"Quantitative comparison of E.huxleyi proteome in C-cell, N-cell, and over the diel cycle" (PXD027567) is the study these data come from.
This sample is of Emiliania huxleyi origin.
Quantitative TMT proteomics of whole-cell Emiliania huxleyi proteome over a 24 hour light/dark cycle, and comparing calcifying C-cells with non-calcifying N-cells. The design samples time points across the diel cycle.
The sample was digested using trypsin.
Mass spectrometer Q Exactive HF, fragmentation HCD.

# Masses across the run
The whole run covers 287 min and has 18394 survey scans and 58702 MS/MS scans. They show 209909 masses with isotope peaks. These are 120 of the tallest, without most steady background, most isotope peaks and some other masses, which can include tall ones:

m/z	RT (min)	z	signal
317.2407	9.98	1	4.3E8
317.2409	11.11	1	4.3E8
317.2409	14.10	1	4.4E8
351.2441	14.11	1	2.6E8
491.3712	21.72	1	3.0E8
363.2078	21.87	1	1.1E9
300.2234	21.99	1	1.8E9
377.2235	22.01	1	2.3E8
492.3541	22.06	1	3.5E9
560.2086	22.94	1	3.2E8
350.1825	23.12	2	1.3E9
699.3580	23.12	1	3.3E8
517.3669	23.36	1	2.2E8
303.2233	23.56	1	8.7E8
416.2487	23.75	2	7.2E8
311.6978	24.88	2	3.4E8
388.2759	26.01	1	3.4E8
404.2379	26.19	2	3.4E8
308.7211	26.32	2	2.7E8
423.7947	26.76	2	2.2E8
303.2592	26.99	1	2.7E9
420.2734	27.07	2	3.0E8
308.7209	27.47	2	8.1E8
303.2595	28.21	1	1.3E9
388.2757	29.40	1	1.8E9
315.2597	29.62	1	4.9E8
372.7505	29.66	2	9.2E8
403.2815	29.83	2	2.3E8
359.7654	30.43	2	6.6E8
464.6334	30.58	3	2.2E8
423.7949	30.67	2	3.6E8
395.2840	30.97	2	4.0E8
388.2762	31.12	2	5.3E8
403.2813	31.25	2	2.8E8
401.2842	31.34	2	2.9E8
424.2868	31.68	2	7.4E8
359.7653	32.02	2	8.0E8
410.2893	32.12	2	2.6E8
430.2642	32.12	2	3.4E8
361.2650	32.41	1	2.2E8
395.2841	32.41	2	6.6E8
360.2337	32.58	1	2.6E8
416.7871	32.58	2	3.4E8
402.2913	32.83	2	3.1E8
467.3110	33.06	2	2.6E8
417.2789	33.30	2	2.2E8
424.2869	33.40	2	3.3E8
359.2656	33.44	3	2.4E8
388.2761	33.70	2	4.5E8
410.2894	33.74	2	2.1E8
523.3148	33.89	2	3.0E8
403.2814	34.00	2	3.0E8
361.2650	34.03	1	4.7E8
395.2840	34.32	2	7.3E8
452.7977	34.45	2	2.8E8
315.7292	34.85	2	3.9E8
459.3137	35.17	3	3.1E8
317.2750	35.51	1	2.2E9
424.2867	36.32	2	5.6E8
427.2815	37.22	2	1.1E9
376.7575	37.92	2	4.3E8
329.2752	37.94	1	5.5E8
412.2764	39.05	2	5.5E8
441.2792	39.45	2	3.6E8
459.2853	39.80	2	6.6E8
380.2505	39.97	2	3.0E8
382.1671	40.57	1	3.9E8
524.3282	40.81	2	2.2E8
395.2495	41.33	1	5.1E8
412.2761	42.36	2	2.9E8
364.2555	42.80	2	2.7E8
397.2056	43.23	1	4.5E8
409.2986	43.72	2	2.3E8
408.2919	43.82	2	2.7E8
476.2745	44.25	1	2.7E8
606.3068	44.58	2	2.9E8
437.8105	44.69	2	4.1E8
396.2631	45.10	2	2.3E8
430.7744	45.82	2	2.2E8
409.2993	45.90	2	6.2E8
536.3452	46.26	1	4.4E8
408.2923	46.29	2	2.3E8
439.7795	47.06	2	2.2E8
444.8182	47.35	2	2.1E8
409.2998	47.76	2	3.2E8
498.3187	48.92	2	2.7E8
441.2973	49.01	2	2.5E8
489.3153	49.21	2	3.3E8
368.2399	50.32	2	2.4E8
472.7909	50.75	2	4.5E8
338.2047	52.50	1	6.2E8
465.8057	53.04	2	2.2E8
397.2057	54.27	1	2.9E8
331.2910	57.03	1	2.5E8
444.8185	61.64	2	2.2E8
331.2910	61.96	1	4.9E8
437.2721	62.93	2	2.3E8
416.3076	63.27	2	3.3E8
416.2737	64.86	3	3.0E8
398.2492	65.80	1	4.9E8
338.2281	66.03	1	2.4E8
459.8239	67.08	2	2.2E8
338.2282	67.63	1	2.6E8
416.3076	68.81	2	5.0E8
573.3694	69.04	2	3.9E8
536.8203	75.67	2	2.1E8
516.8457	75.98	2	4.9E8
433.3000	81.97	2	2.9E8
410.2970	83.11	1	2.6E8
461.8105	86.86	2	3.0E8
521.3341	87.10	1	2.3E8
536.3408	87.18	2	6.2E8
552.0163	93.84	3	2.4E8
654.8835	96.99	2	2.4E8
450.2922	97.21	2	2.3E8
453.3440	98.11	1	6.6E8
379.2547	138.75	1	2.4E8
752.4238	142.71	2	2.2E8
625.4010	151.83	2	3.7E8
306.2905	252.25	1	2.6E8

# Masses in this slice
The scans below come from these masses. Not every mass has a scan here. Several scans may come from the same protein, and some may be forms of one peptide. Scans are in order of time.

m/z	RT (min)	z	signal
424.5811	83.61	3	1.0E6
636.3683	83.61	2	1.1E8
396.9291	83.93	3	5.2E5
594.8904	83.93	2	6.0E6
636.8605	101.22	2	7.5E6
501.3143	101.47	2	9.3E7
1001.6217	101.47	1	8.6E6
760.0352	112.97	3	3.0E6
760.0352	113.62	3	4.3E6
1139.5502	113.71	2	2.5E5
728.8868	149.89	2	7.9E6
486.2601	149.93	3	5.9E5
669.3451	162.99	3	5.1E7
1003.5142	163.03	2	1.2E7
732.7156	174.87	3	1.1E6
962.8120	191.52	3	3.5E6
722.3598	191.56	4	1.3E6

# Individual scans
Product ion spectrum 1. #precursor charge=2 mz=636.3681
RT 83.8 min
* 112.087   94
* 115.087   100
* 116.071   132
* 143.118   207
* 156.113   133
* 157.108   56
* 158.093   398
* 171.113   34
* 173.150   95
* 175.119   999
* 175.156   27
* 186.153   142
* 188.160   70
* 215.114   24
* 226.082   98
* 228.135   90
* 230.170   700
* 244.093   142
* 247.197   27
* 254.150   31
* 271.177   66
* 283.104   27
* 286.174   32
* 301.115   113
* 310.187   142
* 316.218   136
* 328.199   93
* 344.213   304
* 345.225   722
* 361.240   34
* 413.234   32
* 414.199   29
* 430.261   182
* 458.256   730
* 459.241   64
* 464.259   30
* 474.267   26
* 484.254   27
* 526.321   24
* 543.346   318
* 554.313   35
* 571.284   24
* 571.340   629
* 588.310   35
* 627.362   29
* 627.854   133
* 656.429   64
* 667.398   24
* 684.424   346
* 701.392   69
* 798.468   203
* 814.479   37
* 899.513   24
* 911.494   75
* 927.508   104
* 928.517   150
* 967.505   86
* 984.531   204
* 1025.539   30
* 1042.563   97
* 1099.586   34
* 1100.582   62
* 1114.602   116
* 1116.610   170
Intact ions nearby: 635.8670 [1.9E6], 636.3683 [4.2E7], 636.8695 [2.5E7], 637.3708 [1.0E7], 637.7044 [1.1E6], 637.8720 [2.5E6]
Interpretation: [TMT6plex]-NNLLNEGIR
Certainty: 0.99
Ions assigned:
* 112.087   94 imm. R-NH3
* 115.087   100 ?
* 116.071   132 ?
* 143.118   207 internal GI-CO
* 156.113   133 ?
* 157.108   56 y1-H2O
* 158.093   398 y1-NH3
* 171.113   34 internal GI
* 173.150   95 ?
* 175.119   999 y1
* 175.156   27 ?
* 186.153   142 ?
* 188.160   70 ?
* 215.114   24 ?
* 226.082   98 internal NE-H2O
* 228.135   90 internal NL
* 230.170   700 tag ion
* 244.093   142 internal NE
* 247.197   27 ?
* 254.150   31 ?
* 271.177   66 y2-NH3
* 283.104   27 internal NEG-H2O
* 286.174   32 ?
* 301.115   113 internal NEG
* 310.187   142 ?
* 316.218   136 a1
* 328.199   93 y3-NH3
* 344.213   304 b1
* 345.225   722 y3
* 361.240   34 ?
* 413.234   32 ?
* 414.199   29 internal LNEG
* 430.261   182 a2
* 458.256   730 b2
* 459.241   64 ?
* 464.259   30 ?
* 474.267   26 y4
* 484.254   27 ?
* 526.321   24 ?
* 543.346   318 a3
* 554.313   35 b3-NH3
* 571.284   24 y5-NH3
* 571.340   629 b3
* 588.310   35 y5
* 627.362   29 prec-H2O²⁺
* 627.854   133 prec-NH3²⁺
* 656.429   64 a4
* 667.398   24 b4-NH3
* 684.424   346 b4
* 701.392   69 y6
* 798.468   203 b5
* 814.479   37 y7
* 899.513   24 a6
* 911.494   75 y8-NH3
* 927.508   104 b6
* 928.517   150 y8
* 967.505   86 b7-NH3
* 984.531   204 b7
* 1025.539   30 ?
* 1042.563   97 ?
* 1099.586   34 ?
* 1100.582   62 ?
* 1114.602   116 ?
* 1116.610   170 ?

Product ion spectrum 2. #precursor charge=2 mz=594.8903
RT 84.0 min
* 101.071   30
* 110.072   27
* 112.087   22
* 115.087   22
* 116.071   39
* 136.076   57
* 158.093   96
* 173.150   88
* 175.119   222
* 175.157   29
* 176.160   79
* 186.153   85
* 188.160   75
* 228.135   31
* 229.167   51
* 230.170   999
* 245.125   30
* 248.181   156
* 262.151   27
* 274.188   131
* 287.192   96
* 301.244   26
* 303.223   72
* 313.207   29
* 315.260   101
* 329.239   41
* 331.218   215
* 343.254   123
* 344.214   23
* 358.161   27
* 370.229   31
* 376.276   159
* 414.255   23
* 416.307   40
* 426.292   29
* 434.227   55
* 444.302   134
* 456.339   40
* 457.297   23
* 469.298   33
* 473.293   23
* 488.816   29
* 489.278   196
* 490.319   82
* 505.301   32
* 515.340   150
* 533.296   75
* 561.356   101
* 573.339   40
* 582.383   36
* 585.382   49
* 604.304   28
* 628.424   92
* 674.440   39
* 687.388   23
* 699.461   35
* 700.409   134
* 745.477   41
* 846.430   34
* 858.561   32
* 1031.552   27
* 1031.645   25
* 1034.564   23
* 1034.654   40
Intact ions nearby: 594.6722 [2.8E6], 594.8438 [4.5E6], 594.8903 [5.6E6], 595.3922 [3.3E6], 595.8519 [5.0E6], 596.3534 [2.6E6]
Interpretation: [TMT6plex]-TIAIGQK[TMT6plex]
Certainty: 0.95
Ions assigned:
* 101.071   30 imm. Q
* 110.072   27 ?
* 112.087   22 ?
* 115.087   22 ?
* 116.071   39 ?
* 136.076   57 ?
* 158.093   96 ?
* 173.150   88 ?
* 175.119   222 ?
* 175.157   29 ?
* 176.160   79 ?
* 186.153   85 ?
* 188.160   75 ?
* 228.135   31 ?
* 229.167   51 ?
* 230.170   999 tag ion
* 245.125   30 ?
* 248.181   156 ?
* 262.151   27 ?
* 274.188   131 ?
* 287.192   96 ?
* 301.244   26 ?
* 303.223   72 a1
* 313.207   29 ?
* 315.260   101 ?
* 329.239   41 ?
* 331.218   215 b1
* 343.254   123 ?
* 344.214   23 ?
* 358.161   27 ?
* 370.229   31 ?
* 376.276   159 y1
* 414.255   23 ?
* 416.307   40 a2
* 426.292   29 b2-H2O
* 434.227   55 ?
* 444.302   134 b2
* 456.339   40 ?
* 457.297   23 ?
* 469.298   33 ?
* 473.293   23 ?
* 488.816   29 ?
* 489.278   196 ?
* 490.319   82 ?
* 505.301   32 ?
* 515.340   150 b3
* 533.296   75 ?
* 561.356   101 y3
* 573.339   40 ?
* 582.383   36 ?
* 585.382   49 ?
* 604.304   28 ?
* 628.424   92 b4
* 674.440   39 y4
* 687.388   23 ?
* 699.461   35 ?
* 700.409   134 ?
* 745.477   41 y5
* 846.430   34 ?
* 858.561   32 y6
* 1031.552   27 ?
* 1031.645   25 ?
* 1034.564   23 ?
* 1034.654   40 ?
Likely co-fragmented peptide: [TMT6plex]-ILEDVQSR, charge 2, m/z 594.84; its peaks: 175.119 = y1; 262.151 = y2; 456.339 = b2; 489.278 = y4; 585.382 = b3; 604.304 = y5; 700.409 = b4; 846.430 = y7

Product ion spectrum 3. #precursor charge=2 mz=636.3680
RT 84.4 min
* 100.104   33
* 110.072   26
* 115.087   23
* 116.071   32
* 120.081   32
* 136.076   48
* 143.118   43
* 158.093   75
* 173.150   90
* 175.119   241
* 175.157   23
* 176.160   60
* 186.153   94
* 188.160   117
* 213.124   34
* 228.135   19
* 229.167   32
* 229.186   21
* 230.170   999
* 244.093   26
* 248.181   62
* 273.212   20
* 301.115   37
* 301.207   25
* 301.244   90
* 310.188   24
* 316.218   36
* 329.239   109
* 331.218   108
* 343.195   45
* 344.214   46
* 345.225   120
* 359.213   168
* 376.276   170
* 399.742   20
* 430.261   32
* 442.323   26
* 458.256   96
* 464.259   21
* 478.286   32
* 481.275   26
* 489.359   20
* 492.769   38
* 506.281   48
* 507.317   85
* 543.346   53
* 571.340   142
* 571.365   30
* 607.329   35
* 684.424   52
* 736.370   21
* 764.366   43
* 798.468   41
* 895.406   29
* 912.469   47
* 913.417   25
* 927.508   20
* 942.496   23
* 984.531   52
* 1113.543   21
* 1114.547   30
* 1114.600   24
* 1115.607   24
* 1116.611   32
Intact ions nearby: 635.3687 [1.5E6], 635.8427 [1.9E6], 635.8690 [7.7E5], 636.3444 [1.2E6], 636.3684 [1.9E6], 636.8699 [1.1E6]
Same precursor as scan 1. Recurring here: scan 1's b2, b3, b4, b5, b6, b7, y1 and y3.
Interpretation: [TMT6plex]-NNLLNEGIR
Certainty: 0.99
Ions assigned:
* 100.104   33 ?
* 110.072   26 ?
* 115.087   23 ?
* 116.071   32 ?
* 120.081   32 ?
* 136.076   48 ?
* 143.118   43 ?
* 158.093   75 y1-NH3
* 173.150   90 ?
* 175.119   241 y1
* 175.157   23 ?
* 176.160   60 ?
* 186.153   94 ?
* 188.160   117 ?
* 213.124   34 ?
* 228.135   19 ?
* 229.167   32 ?
* 229.186   21 ?
* 230.170   999 tag ion
* 244.093   26 ?
* 248.181   62 ?
* 273.212   20 ?
* 301.115   37 internal NEG
* 301.207   25 ?
* 301.244   90 ?
* 310.188   24 ?
* 316.218   36 a1
* 329.239   109 ?
* 331.218   108 ?
* 343.195   45 ?
* 344.214   46 b1
* 345.225   120 y3
* 359.213   168 ?
* 376.276   170 ?
* 399.742   20 ?
* 430.261   32 a2
* 442.323   26 ?
* 458.256   96 b2
* 464.259   21 ?
* 478.286   32 ?
* 481.275   26 ?
* 489.359   20 ?
* 492.769   38 ?
* 506.281   48 ?
* 507.317   85 ?
* 543.346   53 a3
* 571.340   142 b3
* 571.365   30 ?
* 607.329   35 ?
* 684.424   52 b4
* 736.370   21 ?
* 764.366   43 ?
* 798.468   41 b5
* 895.406   29 ?
* 912.469   47 ?
* 913.417   25 ?
* 927.508   20 b6
* 942.496   23 ?
* 984.531   52 b7
* 1113.543   21 ?
* 1114.547   30 ?
* 1114.600   24 ?
* 1115.607   24 ?
* 1116.611   32 ?

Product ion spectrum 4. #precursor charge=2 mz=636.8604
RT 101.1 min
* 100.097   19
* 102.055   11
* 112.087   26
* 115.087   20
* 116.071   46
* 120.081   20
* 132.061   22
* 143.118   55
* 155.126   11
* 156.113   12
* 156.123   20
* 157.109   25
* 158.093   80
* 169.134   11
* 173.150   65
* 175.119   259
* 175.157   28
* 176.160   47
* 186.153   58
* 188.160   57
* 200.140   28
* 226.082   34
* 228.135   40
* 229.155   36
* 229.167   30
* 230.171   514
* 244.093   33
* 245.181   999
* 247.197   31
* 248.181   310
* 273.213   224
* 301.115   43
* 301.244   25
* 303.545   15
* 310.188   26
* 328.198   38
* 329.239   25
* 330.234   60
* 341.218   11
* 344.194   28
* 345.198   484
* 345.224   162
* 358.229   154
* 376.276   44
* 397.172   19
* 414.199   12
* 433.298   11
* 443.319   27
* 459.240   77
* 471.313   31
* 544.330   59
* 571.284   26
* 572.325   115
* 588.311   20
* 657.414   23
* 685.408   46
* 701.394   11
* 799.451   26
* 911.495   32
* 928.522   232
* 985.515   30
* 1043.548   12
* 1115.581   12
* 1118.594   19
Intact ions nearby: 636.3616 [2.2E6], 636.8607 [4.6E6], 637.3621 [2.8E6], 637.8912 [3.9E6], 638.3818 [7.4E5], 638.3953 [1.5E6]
Relative to scan 1, the neutral mass is about 0.98 Da heavier. Shared peaks include that scan's y1, y3, y5, y6 and y8. Moved by the same mass: scan 1's b1 to 345.198, b2 to 459.240, b3 to 572.325, b4 to 685.408, b5 to 799.451.
Interpretation: [TMT6plex]-N[Deamidated]NLLNEGIR
Certainty: 0.99
Ions assigned:
* 100.097   19 ?
* 102.055   11 imm. E
* 112.087   26 imm. R-NH3
* 115.087   20 ?
* 116.071   46 ?
* 120.081   20 ?
* 132.061   22 ?
* 143.118   55 ?
* 155.126   11 ?
* 156.113   12 ?
* 156.123   20 ?
* 157.109   25 y1-H2O
* 158.093   80 y1-NH3
* 169.134   11 ?
* 173.150   65 ?
* 175.119   259 y1
* 175.157   28 ?
* 176.160   47 ?
* 186.153   58 ?
* 188.160   57 ?
* 200.140   28 ?
* 226.082   34 ?
* 228.135   40 ?
* 229.155   36 ?
* 229.167   30 ?
* 230.171   514 tag ion
* 244.093   33 ?
* 245.181   999 ?
* 247.197   31 ?
* 248.181   310 ?
* 273.213   224 ?
* 301.115   43 internal NEG
* 301.244   25 ?
* 303.545   15 ?
* 310.188   26 ?
* 328.198   38 y3-NH3
* 329.239   25 ?
* 330.234   60 ?
* 341.218   11 internal NLL
* 344.194   28 ?
* 345.198   484 b1
* 345.224   162 y3
* 358.229   154 ?
* 376.276   44 ?
* 397.172   19 ?
* 414.199   12 internal LNEG
* 433.298   11 ?
* 443.319   27 ?
* 459.240   77 b2
* 471.313   31 ?
* 544.330   59 a3
* 571.284   26 y5-NH3
* 572.325   115 b3
* 588.311   20 y5
* 657.414   23 a4
* 685.408   46 b4
* 701.394   11 y6
* 799.451   26 b5
* 911.495   32 y8-NH3
* 928.522   232 y8
* 985.515   30 b7
* 1043.548   12 ?
* 1115.581   12 ?
* 1118.594   19 ?

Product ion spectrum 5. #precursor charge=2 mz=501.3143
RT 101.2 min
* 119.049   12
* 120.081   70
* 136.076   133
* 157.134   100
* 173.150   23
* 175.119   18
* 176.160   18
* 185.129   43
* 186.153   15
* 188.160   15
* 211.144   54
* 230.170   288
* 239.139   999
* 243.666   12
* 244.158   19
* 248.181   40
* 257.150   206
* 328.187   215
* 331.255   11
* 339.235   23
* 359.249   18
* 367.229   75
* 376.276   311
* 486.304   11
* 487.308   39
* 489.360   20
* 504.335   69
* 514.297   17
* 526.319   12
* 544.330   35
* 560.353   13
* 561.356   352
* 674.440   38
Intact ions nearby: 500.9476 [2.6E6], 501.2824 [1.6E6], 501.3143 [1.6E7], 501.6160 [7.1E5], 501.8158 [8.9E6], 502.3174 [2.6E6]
Compared with scan 2, this peptide measures about 187.15 Da lighter. Shared peaks include that scan's y1, y3 and y4. Shifted by that mass: that scan's b2 to 257.150, b3 to 328.187.
Interpretation: [Acetyl]-TIAIGQK[TMT6plex]
Certainty: 0.99
Ions assigned:
* 119.049   12 ?
* 120.081   70 ?
* 136.076   133 ?
* 157.134   100 internal IA-CO
* 173.150   23 ?
* 175.119   18 ?
* 176.160   18 ?
* 185.129   43 internal IA
* 186.153   15 ?
* 188.160   15 ?
* 211.144   54 ?
* 230.170   288 tag ion
* 239.139   999 b2-H2O
* 243.666   12 ?
* 244.158   19 ?
* 248.181   40 ?
* 257.150   206 b2
* 328.187   215 b3
* 331.255   11 ?
* 339.235   23 ?
* 359.249   18 y1-NH3
* 367.229   75 ?
* 376.276   311 y1
* 486.304   11 ?
* 487.308   39 y2-NH3
* 489.360   20 ?
* 504.335   69 y2
* 514.297   17 ?
* 526.319   12 ?
* 544.330   35 y3-NH3
* 560.353   13 ?
* 561.356   352 y3
* 674.440   38 y4

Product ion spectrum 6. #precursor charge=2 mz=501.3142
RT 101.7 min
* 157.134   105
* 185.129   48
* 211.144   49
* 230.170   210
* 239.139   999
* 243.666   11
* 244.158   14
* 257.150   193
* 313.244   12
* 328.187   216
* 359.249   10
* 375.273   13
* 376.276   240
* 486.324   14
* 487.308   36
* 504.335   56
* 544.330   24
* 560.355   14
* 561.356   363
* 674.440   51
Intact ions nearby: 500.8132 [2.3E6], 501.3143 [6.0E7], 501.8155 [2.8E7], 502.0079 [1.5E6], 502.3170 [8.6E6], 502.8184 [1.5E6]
The same precursor as scan 5. Shared peaks include scan 5's b2, b3, y1, y2, y3 and y4.
Interpretation: [Acetyl]-TIAIGQK[TMT6plex]
Certainty: 0.99
Ions assigned:
* 157.134   105 internal IA-CO
* 185.129   48 internal IA
* 211.144   49 ?
* 230.170   210 tag ion
* 239.139   999 b2-H2O
* 243.666   11 ?
* 244.158   14 ?
* 257.150   193 b2
* 313.244   12 ?
* 328.187   216 b3
* 359.249   10 y1-NH3
* 375.273   13 ?
* 376.276   240 y1
* 486.324   14 y2-H2O
* 487.308   36 y2-NH3
* 504.335   56 y2
* 544.330   24 y3-NH3
* 560.355   14 ?
* 561.356   363 y3
* 674.440   51 y4

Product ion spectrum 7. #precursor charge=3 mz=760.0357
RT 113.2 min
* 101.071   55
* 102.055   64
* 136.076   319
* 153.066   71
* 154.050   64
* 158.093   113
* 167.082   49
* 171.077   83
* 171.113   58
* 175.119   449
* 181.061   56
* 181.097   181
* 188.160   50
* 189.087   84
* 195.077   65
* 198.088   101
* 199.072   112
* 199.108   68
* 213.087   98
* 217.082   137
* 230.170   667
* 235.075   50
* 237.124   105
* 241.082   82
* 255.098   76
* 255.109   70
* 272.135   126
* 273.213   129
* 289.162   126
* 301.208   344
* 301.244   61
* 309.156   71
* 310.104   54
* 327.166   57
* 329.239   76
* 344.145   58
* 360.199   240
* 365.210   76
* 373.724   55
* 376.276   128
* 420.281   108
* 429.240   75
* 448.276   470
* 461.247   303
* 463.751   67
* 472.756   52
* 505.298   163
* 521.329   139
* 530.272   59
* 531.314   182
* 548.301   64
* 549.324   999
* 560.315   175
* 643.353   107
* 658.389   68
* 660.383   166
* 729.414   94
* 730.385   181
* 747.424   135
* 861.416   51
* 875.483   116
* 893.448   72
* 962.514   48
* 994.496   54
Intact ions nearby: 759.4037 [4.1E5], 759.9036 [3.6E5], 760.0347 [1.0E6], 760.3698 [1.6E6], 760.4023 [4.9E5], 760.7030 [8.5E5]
Interpretation: [TMT6plex]-AFTPTQSEETYSM[Oxidation]VTANR
Certainty: 0.99
Ions assigned:
* 101.071   55 imm. Q
* 102.055   64 imm. E
* 136.076   319 imm. Y
* 153.066   71 ?
* 154.050   64 ?
* 158.093   113 y1-NH3
* 167.082   49 ?
* 171.077   83 ?
* 171.113   58 internal TP-CO
* 175.119   449 y1
* 181.061   56 ?
* 181.097   181 internal TP-H2O
* 188.160   50 ?
* 189.087   84 internal SE-CO
* 195.077   65 ?
* 198.088   101 ?
* 199.072   112 internal SE-H2O
* 199.108   68 internal TP
* 213.087   98 ?
* 217.082   137 internal SE
* 230.170   667 tag ion
* 235.075   50 internal SM[Oxidation]
* 237.124   105 ?
* 241.082   82 ?
* 255.098   76 ?
* 255.109   70 ?
* 272.135   126 y2-NH3
* 273.213   129 a1
* 289.162   126 y2
* 301.208   344 b1
* 301.244   61 ?
* 309.156   71 internal PTQ-H2O
* 310.104   54 ?
* 327.166   57 internal PTQ
* 329.239   76 ?
* 344.145   58 ?
* 360.199   240 y3
* 365.210   76 ?
* 373.724   55 ?
* 376.276   128 ?
* 420.281   108 a2
* 429.240   75 ?
* 448.276   470 b2
* 461.247   303 y4
* 463.751   67 ?
* 472.756   52 ?
* 505.298   163 ?
* 521.329   139 a3
* 530.272   59 ?
* 531.314   182 b3-H2O
* 548.301   64 ?
* 549.324   999 b3
* 560.315   175 y5
* 643.353   107 y6-CH4SO
* 658.389   68 ?
* 660.383   166 ?
* 729.414   94 b5-H2O
* 730.385   181 y7-CH4SO
* 747.424   135 b5
* 861.416   51 ?
* 875.483   116 b6
* 893.448   72 y8-CH4SO
* 962.514   48 b7
* 994.496   54 y9-CH4SO

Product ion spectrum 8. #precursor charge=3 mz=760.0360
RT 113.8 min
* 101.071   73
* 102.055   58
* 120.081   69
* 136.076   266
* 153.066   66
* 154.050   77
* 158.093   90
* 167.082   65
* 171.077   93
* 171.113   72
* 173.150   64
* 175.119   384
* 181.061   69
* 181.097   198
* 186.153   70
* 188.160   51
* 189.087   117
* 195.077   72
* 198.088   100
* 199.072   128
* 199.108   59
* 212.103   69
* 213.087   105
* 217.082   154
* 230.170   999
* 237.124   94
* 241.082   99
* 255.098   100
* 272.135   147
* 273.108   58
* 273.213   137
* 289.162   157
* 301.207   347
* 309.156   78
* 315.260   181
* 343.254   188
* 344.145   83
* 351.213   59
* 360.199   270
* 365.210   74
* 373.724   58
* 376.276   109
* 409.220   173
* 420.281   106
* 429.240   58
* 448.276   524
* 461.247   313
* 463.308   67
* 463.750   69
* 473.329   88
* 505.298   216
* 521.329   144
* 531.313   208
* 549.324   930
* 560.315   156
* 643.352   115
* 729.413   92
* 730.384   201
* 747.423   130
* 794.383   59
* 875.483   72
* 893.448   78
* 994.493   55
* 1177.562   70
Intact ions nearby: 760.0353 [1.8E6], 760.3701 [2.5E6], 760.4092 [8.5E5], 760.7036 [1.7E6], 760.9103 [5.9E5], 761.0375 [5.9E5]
The same precursor as scan 7. The peaks in common include that scan's b3, b5, b6, y1, y2, y3, y4 and y5.
Interpretation: [TMT6plex]-AFTPTQSEETYSM[Oxidation]VTANR
Certainty: 0.99
Ions assigned:
* 101.071   73 imm. Q
* 102.055   58 imm. E
* 120.081   69 imm. F
* 136.076   266 imm. Y
* 153.066   66 ?
* 154.050   77 ?
* 158.093   90 y1-NH3
* 167.082   65 ?
* 171.077   93 ?
* 171.113   72 internal TP-CO
* 173.150   64 ?
* 175.119   384 y1
* 181.061   69 ?
* 181.097   198 internal TP-H2O
* 186.153   70 ?
* 188.160   51 ?
* 189.087   117 internal SE-CO
* 195.077   72 ?
* 198.088   100 ?
* 199.072   128 internal SE-H2O
* 199.108   59 internal TP
* 212.103   69 ?
* 213.087   105 ?
* 217.082   154 internal SE
* 230.170   999 tag ion
* 237.124   94 ?
* 241.082   99 ?
* 255.098   100 ?
* 272.135   147 y2-NH3
* 273.108   58 ?
* 273.213   137 a1
* 289.162   157 y2
* 301.207   347 b1
* 309.156   78 ?
* 315.260   181 ?
* 343.254   188 ?
* 344.145   83 ?
* 351.213   59 ?
* 360.199   270 y3
* 365.210   74 ?
* 373.724   58 ?
* 376.276   109 ?
* 409.220   173 ?
* 420.281   106 a2
* 429.240   58 ?
* 448.276   524 b2
* 461.247   313 y4
* 463.308   67 ?
* 463.750   69 ?
* 473.329   88 ?
* 505.298   216 ?
* 521.329   144 a3
* 531.313   208 b3-H2O
* 549.324   930 b3
* 560.315   156 y5
* 643.352   115 y6-CH4SO
* 729.413   92 b5-H2O
* 730.384   201 y7-CH4SO
* 747.423   130 b5
* 794.383   59 y7
* 875.483   72 b6
* 893.448   78 y8-CH4SO
* 994.493   55 y9-CH4SO
* 1177.562   70 ?

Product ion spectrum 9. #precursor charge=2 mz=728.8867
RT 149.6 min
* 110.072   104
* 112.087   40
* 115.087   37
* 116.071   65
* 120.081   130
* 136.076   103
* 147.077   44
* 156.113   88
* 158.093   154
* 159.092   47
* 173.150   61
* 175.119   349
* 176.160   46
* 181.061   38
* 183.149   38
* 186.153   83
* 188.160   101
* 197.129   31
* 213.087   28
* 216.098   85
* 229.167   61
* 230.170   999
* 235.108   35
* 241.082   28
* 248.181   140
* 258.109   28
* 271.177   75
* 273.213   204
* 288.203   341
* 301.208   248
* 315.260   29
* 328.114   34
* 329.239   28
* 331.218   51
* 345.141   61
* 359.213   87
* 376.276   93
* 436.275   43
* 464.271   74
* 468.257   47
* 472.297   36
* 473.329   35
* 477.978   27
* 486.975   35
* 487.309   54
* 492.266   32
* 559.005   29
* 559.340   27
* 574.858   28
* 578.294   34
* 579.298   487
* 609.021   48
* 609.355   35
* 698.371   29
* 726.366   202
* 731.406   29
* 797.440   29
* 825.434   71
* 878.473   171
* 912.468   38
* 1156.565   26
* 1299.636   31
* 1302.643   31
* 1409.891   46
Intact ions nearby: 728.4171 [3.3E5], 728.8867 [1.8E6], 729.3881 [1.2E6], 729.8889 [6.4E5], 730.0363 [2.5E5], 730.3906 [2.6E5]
Interpretation: [TMT6plex]-AYDFVSQELR
Certainty: 0.99
Ions assigned:
* 110.072   104 ?
* 112.087   40 imm. R-NH3
* 115.087   37 ?
* 116.071   65 ?
* 120.081   130 imm. F
* 136.076   103 imm. Y
* 147.077   44 ?
* 156.113   88 ?
* 158.093   154 y1-NH3
* 159.092   47 ?
* 173.150   61 ?
* 175.119   349 y1
* 176.160   46 ?
* 181.061   38 ?
* 183.149   38 ?
* 186.153   83 ?
* 188.160   101 ?
* 197.129   31 ?
* 213.087   28 ?
* 216.098   85 internal SQ
* 229.167   61 ?
* 230.170   999 tag ion
* 235.108   35 ?
* 241.082   28 ?
* 248.181   140 ?
* 258.109   28 internal QE
* 271.177   75 y2-NH3
* 273.213   204 a1
* 288.203   341 y2
* 301.208   248 b1
* 315.260   29 ?
* 328.114   34 ?
* 329.239   28 ?
* 331.218   51 ?
* 345.141   61 internal SQE
* 359.213   87 ?
* 376.276   93 ?
* 436.275   43 a2
* 464.271   74 b2
* 468.257   47 ?
* 472.297   36 ?
* 473.329   35 ?
* 477.978   27 ?
* 486.975   35 ?
* 487.309   54 ?
* 492.266   32 ?
* 559.005   29 ?
* 559.340   27 ?
* 574.858   28 ?
* 578.294   34 ?
* 579.298   487 b3
* 609.021   48 ?
* 609.355   35 ?
* 698.371   29 a4
* 726.366   202 b4
* 731.406   29 y6
* 797.440   29 a5
* 825.434   71 b5
* 878.473   171 y7
* 912.468   38 b6
* 1156.565   26 y9
* 1299.636   31 ?
* 1302.643   31 ?
* 1409.891   46 ?

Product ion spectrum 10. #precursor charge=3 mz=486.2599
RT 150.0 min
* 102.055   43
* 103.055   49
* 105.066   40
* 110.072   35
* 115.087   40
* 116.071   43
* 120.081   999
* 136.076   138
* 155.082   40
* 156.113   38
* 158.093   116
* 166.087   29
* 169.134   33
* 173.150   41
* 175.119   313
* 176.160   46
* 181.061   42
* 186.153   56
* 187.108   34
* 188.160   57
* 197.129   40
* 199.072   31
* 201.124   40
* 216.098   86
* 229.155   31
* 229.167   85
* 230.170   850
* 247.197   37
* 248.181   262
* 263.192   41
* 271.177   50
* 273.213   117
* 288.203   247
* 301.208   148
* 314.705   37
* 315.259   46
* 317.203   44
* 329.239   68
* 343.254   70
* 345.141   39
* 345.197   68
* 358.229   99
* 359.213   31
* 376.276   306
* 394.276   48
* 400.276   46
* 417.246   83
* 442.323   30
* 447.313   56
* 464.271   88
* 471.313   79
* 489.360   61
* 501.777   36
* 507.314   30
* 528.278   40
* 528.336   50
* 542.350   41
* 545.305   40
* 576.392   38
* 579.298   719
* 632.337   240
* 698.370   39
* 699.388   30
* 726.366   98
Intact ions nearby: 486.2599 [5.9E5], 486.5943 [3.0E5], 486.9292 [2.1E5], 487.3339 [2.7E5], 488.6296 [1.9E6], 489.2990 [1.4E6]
Same neutral mass as scan 9, in a different charge state and at about the same time. Shared peaks include scan 9's b1, b2, b3, b4, y1 and y2.
Interpretation: [TMT6plex]-AYDFVSQELR
Certainty: 0.99
Ions assigned:
* 102.055   43 imm. E
* 103.055   49 ?
* 105.066   40 ?
* 110.072   35 ?
* 115.087   40 ?
* 116.071   43 ?
* 120.081   999 imm. F
* 136.076   138 imm. Y
* 155.082   40 ?
* 156.113   38 ?
* 158.093   116 y1-NH3
* 166.087   29 ?
* 169.134   33 ?
* 173.150   41 ?
* 175.119   313 y1
* 176.160   46 ?
* 181.061   42 ?
* 186.153   56 ?
* 187.108   34 internal VS
* 188.160   57 ?
* 197.129   40 ?
* 199.072   31 ?
* 201.124   40 ?
* 216.098   86 internal SQ
* 229.155   31 ?
* 229.167   85 ?
* 230.170   850 tag ion
* 247.197   37 ?
* 248.181   262 ?
* 263.192   41 ?
* 271.177   50 y2-NH3
* 273.213   117 a1
* 288.203   247 y2
* 301.208   148 b1
* 314.705   37 ?
* 315.259   46 ?
* 317.203   44 ?
* 329.239   68 ?
* 343.254   70 ?
* 345.141   39 internal SQE
* 345.197   68 ?
* 358.229   99 ?
* 359.213   31 ?
* 376.276   306 ?
* 394.276   48 ?
* 400.276   46 ?
* 417.246   83 y3
* 442.323   30 ?
* 447.313   56 ?
* 464.271   88 b2
* 471.313   79 ?
* 489.360   61 ?
* 501.777   36 ?
* 507.314   30 ?
* 528.278   40 y4-NH3
* 528.336   50 ?
* 542.350   41 ?
* 545.305   40 y4
* 576.392   38 ?
* 579.298   719 b3
* 632.337   240 y5
* 698.370   39 a4
* 699.388   30 ?
* 726.366   98 b4

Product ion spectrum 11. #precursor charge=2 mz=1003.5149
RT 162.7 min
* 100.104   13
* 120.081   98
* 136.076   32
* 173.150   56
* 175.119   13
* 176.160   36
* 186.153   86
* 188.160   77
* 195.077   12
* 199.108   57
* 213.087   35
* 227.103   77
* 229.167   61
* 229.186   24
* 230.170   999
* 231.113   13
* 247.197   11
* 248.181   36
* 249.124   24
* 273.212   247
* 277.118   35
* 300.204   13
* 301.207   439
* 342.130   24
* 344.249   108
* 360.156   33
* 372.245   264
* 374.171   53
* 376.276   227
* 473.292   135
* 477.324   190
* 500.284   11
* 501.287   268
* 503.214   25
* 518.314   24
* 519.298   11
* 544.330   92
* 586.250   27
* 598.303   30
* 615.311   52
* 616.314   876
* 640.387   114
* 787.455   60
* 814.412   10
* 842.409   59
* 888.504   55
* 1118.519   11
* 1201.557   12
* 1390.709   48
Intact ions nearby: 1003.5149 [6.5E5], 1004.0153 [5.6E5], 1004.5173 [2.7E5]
Interpretation: [TMT6plex]-AAEDPEFETFYTK[TMT6plex]
Certainty: 0.99
Ions assigned:
* 100.104   13 ?
* 120.081   98 imm. F
* 136.076   32 imm. Y
* 173.150   56 ?
* 175.119   13 ?
* 176.160   36 ?
* 186.153   86 ?
* 188.160   77 ?
* 195.077   12 ?
* 199.108   57 internal PE-CO
* 213.087   35 internal DP
* 227.103   77 internal PE
* 229.167   61 ?
* 229.186   24 ?
* 230.170   999 tag ion
* 231.113   13 internal TF-H2O
* 247.197   11 ?
* 248.181   36 ?
* 249.124   24 internal TF
* 273.212   247 a1
* 277.118   35 internal EF
* 300.204   13 ?
* 301.207   439 b1
* 342.130   24 internal EDP
* 344.249   108 a2
* 360.156   33 ?
* 372.245   264 b2
* 374.171   53 internal PEF
* 376.276   227 y1
* 473.292   135 a3
* 477.324   190 y2
* 500.284   11 ?
* 501.287   268 b3
* 503.214   25 internal PEFE
* 518.314   24 ?
* 519.298   11 ?
* 544.330   92 ?
* 586.250   27 ?
* 598.303   30 b4-H2O
* 615.311   52 ?
* 616.314   876 b4
* 640.387   114 y3
* 787.455   60 y4
* 814.412   10 a6
* 842.409   59 b6
* 888.504   55 y5
* 1118.519   11 b8
* 1201.557   12 b9-H2O
* 1390.709   48 y9

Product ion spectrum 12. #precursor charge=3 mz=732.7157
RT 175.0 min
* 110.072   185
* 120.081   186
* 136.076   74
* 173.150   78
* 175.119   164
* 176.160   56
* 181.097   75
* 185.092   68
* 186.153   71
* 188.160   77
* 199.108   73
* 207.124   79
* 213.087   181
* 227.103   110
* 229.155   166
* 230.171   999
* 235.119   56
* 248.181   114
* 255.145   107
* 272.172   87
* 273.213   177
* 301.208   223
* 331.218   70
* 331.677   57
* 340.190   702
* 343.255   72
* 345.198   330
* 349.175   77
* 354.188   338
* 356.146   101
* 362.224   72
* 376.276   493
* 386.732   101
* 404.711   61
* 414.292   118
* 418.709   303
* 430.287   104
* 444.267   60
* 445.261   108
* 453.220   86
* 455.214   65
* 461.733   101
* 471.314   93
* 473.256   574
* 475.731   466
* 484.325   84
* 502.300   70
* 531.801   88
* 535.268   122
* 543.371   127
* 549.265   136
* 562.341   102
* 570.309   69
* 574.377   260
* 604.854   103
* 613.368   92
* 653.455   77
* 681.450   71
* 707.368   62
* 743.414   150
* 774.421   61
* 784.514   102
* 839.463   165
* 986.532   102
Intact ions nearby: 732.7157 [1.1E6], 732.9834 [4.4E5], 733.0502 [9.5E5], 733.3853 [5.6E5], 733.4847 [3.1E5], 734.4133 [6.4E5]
Interpretation: [TMT6plex]-DQPHENFIFPEEVLPR
Certainty: 0.99
Ions assigned:
* 110.072   185 imm. H
* 120.081   186 imm. F
* 136.076   74 ?
* 173.150   78 ?
* 175.119   164 y1
* 176.160   56 ?
* 181.097   75 ?
* 185.092   68 ?
* 186.153   71 ?
* 188.160   77 ?
* 199.108   73 ?
* 207.124   79 ?
* 213.087   181 ?
* 227.103   110 ?
* 229.155   166 ?
* 230.171   999 tag ion
* 235.119   56 ?
* 248.181   114 ?
* 255.145   107 y2-NH3
* 272.172   87 y2
* 273.213   177 ?
* 301.208   223 ?
* 331.218   70 ?
* 331.677   57 ?
* 340.190   702 ?
* 343.255   72 ?
* 345.198   330 b1
* 349.175   77 ?
* 354.188   338 b4²⁺
* 356.146   101 internal PEE
* 362.224   72 ?
* 376.276   493 ?
* 386.732   101 ?
* 404.711   61 ?
* 414.292   118 ?
* 418.709   303 b5²⁺
* 430.287   104 ?
* 444.267   60 ?
* 445.261   108 a2
* 453.220   86 ?
* 455.214   65 internal PEEV
* 461.733   101 ?
* 471.314   93 ?
* 473.256   574 b2
* 475.731   466 b6²⁺
* 484.325   84 y4
* 502.300   70 ?
* 531.801   88 ?
* 535.268   122 ?
* 543.371   127 ?
* 549.265   136 b7²⁺
* 562.341   102 ?
* 570.309   69 b3
* 574.377   260 ?
* 604.854   103 ?
* 613.368   92 y5
* 653.455   77 ?
* 681.450   71 ?
* 707.368   62 b4
* 743.414   150 ?
* 774.421   61 ?
* 784.514   102 ?
* 839.463   165 y7
* 986.532   102 y8

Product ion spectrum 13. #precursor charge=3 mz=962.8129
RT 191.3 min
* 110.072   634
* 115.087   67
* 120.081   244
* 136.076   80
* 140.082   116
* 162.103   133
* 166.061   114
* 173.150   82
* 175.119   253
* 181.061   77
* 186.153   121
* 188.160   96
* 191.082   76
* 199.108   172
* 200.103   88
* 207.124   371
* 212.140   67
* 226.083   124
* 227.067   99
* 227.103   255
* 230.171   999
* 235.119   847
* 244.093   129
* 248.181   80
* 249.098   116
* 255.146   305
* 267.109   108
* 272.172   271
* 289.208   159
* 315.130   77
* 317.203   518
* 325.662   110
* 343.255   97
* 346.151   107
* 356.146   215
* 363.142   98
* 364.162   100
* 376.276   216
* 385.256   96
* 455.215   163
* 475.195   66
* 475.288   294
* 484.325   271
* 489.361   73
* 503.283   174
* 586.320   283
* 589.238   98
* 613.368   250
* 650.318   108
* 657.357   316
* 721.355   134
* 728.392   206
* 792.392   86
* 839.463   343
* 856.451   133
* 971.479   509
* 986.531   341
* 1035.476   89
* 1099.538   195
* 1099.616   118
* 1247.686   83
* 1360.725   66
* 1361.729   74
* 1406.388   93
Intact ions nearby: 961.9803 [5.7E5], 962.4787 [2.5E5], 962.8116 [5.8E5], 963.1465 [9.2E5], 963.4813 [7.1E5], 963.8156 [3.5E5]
Compared with scan 12, this peptide measures about 690.29 Da heavier. Shared peaks include that scan's y1, y2, y4, y5, y7 and y8. Shifted by that mass: scan 12's b1 to 1035.476 (b7 here).
Interpretation: [TMT6plex]-SWM[Oxidation]AAQDQPHENFIFPEEVLPR
Certainty: 0.99
Ions assigned:
* 110.072   634 imm. H
* 115.087   67 ?
* 120.081   244 imm. F
* 136.076   80 ?
* 140.082   116 ?
* 162.103   133 ?
* 166.061   114 ?
* 173.150   82 ?
* 175.119   253 y1
* 181.061   77 ?
* 186.153   121 ?
* 188.160   96 ?
* 191.082   76 ?
* 199.108   172 ?
* 200.103   88 ?
* 207.124   371 ?
* 212.140   67 ?
* 226.083   124 ?
* 227.067   99 ?
* 227.103   255 ?
* 230.171   999 tag ion
* 235.119   847 ?
* 244.093   129 ?
* 248.181   80 ?
* 249.098   116 ?
* 255.146   305 y2-NH3
* 267.109   108 ?
* 272.172   271 y2
* 289.208   159 a1
* 315.130   77 internal AQD
* 317.203   518 b1
* 325.662   110 ?
* 343.255   97 ?
* 346.151   107 internal PHE-H2O
* 356.146   215 internal PEE
* 363.142   98 ?
* 364.162   100 internal PHE
* 376.276   216 ?
* 385.256   96 y3
* 455.215   163 internal PEEV
* 475.195   66 ?
* 475.288   294 a2
* 484.325   271 y4
* 489.361   73 ?
* 503.283   174 b2
* 586.320   283 b3-CH4SO
* 589.238   98 ?
* 613.368   250 y5
* 650.318   108 b3
* 657.357   316 b4-CH4SO
* 721.355   134 b4
* 728.392   206 b5-CH4SO
* 792.392   86 b5
* 839.463   343 y7
* 856.451   133 b6-CH4SO
* 971.479   509 b7-CH4SO
* 986.531   341 y8
* 1035.476   89 b7
* 1099.538   195 b8-CH4SO
* 1099.616   118 y9
* 1247.686   83 ?
* 1360.725   66 y11
* 1361.729   74 y11 iso1
* 1406.388   93 ?

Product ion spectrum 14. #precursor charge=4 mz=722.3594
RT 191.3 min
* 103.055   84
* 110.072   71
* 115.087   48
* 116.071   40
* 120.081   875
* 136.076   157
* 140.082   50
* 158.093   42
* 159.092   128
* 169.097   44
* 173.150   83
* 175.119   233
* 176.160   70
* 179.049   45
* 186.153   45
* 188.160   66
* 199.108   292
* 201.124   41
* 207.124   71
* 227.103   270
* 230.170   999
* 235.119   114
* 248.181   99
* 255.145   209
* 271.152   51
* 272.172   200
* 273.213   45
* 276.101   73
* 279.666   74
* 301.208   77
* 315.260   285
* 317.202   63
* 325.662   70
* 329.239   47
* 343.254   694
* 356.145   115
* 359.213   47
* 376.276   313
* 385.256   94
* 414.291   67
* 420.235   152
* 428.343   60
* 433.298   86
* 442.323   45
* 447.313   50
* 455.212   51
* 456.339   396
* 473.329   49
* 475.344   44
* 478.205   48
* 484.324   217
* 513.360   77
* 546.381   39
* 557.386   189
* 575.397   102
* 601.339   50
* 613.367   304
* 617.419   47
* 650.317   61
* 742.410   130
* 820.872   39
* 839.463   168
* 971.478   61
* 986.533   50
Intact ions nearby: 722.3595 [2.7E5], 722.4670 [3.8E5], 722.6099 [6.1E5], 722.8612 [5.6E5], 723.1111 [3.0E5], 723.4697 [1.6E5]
The same neutral mass as scan 13, in a different charge state and at about the same time. Recurring here: scan 13's b3, y1, y2, y3, y4, y5, y7 and y8.
Interpretation: [TMT6plex]-SWM[Oxidation]AAQDQPHENFIFPEEVLPR
Certainty: 0.99
Ions assigned:
* 103.055   84 ?
* 110.072   71 imm. H
* 115.087   48 ?
* 116.071   40 ?
* 120.081   875 imm. F
* 136.076   157 ?
* 140.082   50 ?
* 158.093   42 y1-NH3
* 159.092   128 imm. W
* 169.097   44 ?
* 173.150   83 ?
* 175.119   233 y1
* 176.160   70 ?
* 179.049   45 ?
* 186.153   45 ?
* 188.160   66 ?
* 199.108   292 ?
* 201.124   41 ?
* 207.124   71 ?
* 227.103   270 ?
* 230.170   999 tag ion
* 235.119   114 ?
* 248.181   99 ?
* 255.145   209 y2-NH3
* 271.152   51 ?
* 272.172   200 y2
* 273.213   45 ?
* 276.101   73 ?
* 279.666   74 ?
* 301.208   77 ?
* 315.260   285 ?
* 317.202   63 b1
* 325.662   70 ?
* 329.239   47 ?
* 343.254   694 ?
* 356.145   115 internal PEE
* 359.213   47 ?
* 376.276   313 ?
* 385.256   94 y3
* 414.291   67 ?
* 420.235   152 y7²⁺
* 428.343   60 ?
* 433.298   86 ?
* 442.323   45 ?
* 447.313   50 ?
* 455.212   51 internal PEEV
* 456.339   396 ?
* 473.329   49 ?
* 475.344   44 ?
* 478.205   48 internal DQPH
* 484.324   217 y4
* 513.360   77 ?
* 546.381   39 ?
* 557.386   189 ?
* 575.397   102 ?
* 601.339   50 ?
* 613.367   304 y5
* 617.419   47 ?
* 650.317   61 b3
* 742.410   130 y6
* 820.872   39 b12²⁺
* 839.463   168 y7
* 971.478   61 b7-CH4SO
* 986.533   50 y8

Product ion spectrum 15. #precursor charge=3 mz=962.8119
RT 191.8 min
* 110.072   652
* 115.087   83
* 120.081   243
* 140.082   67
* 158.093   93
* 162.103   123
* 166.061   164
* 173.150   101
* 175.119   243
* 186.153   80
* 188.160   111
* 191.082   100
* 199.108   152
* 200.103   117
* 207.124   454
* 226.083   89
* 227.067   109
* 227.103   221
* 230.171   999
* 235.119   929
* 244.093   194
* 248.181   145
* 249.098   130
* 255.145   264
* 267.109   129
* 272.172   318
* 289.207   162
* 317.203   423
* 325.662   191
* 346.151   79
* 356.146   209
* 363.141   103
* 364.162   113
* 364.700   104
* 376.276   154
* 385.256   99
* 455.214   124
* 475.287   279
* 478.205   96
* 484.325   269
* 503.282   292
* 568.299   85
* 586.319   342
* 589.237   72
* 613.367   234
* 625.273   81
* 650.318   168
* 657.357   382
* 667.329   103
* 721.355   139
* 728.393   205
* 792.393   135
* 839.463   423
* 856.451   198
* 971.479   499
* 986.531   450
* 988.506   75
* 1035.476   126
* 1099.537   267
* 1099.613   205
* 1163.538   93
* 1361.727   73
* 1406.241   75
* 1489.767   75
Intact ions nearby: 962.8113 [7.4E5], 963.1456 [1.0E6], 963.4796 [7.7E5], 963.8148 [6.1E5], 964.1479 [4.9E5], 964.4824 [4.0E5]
The same precursor as scan 13. The peaks in common include that scan's y1, y2, y3, y4, y5, y7, y8 and y9.
Interpretation: [TMT6plex]-SWM[Oxidation]AAQDQPHENFIFPEEVLPR
Certainty: 0.99
Ions assigned:
* 110.072   652 imm. H
* 115.087   83 ?
* 120.081   243 imm. F
* 140.082   67 ?
* 158.093   93 y1-NH3
* 162.103   123 ?
* 166.061   164 ?
* 173.150   101 ?
* 175.119   243 y1
* 186.153   80 ?
* 188.160   111 ?
* 191.082   100 ?
* 199.108   152 ?
* 200.103   117 ?
* 207.124   454 ?
* 226.083   89 ?
* 227.067   109 ?
* 227.103   221 ?
* 230.171   999 tag ion
* 235.119   929 ?
* 244.093   194 ?
* 248.181   145 ?
* 249.098   130 ?
* 255.145   264 y2-NH3
* 267.109   129 ?
* 272.172   318 y2
* 289.207   162 a1
* 317.203   423 b1
* 325.662   191 ?
* 346.151   79 internal PHE-H2O
* 356.146   209 internal PEE
* 363.141   103 ?
* 364.162   113 internal PHE
* 364.700   104 ?
* 376.276   154 ?
* 385.256   99 y3
* 455.214   124 internal PEEV
* 475.287   279 a2
* 478.205   96 internal DQPH
* 484.325   269 y4
* 503.282   292 b2
* 568.299   85 internal PEEVL
* 586.319   342 b3-CH4SO
* 589.237   72 ?
* 613.367   234 y5
* 625.273   81 internal PHENF
* 650.318   168 b3
* 657.357   382 b4-CH4SO
* 667.329   103 ?
* 721.355   139 b4
* 728.393   205 b5-CH4SO
* 792.393   135 b5
* 839.463   423 y7
* 856.451   198 b6-CH4SO
* 971.479   499 b7-CH4SO
* 986.531   450 y8
* 988.506   75 ?
* 1035.476   126 b7
* 1099.537   267 b8-CH4SO
* 1099.613   205 y9
* 1163.538   93 b8
* 1361.727   73 ?
* 1406.241   75 ?
* 1489.767   75 y12

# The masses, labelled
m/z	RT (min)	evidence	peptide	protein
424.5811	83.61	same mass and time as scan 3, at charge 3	[TMT6plex]-NNLLNEGIR	psbD
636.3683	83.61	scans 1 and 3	[TMT6plex]-NNLLNEGIR	psbD
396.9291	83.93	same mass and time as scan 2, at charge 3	[TMT6plex]-TIAIGQK[TMT6plex]	psbD
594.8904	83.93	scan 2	[TMT6plex]-TIAIGQK[TMT6plex]	psbD
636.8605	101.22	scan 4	[TMT6plex]-N[Deamidated]NLLNEGIR	psbD
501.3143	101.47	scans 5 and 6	[Acetyl]-TIAIGQK[TMT6plex]	psbD
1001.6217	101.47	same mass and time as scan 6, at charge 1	[Acetyl]-TIAIGQK[TMT6plex]	psbD
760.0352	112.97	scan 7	[TMT6plex]-AFTPTQSEETYSM[Oxidation]VTANR	psbD
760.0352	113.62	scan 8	[TMT6plex]-AFTPTQSEETYSM[Oxidation]VTANR	psbD
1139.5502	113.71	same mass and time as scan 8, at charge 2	[TMT6plex]-AFTPTQSEETYSM[Oxidation]VTANR	psbD
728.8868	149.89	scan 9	[TMT6plex]-AYDFVSQELR	psbD
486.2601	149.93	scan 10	[TMT6plex]-AYDFVSQELR	psbD
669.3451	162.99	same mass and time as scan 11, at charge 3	[TMT6plex]-AAEDPEFETFYTK[TMT6plex]	psbD
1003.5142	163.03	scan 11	[TMT6plex]-AAEDPEFETFYTK[TMT6plex]	psbD
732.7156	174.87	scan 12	[TMT6plex]-DQPHENFIFPEEVLPR	psbD
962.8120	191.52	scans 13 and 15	[TMT6plex]-SWM[Oxidation]AAQDQPHENFIFPEEVLPR	psbD
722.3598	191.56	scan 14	[TMT6plex]-SWM[Oxidation]AAQDQPHENFIFPEEVLPR	psbD

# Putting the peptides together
- Scans 1, 2, 3, 4, 5, 6, 7, 8, 9, 10, 11, 12, 13, 14 and 15: 7 peptides of Photosystem II D2 protein (psbD, Q4G395). These scans cover residues 2-8, 233-250 and 294-347 of its 351 residues.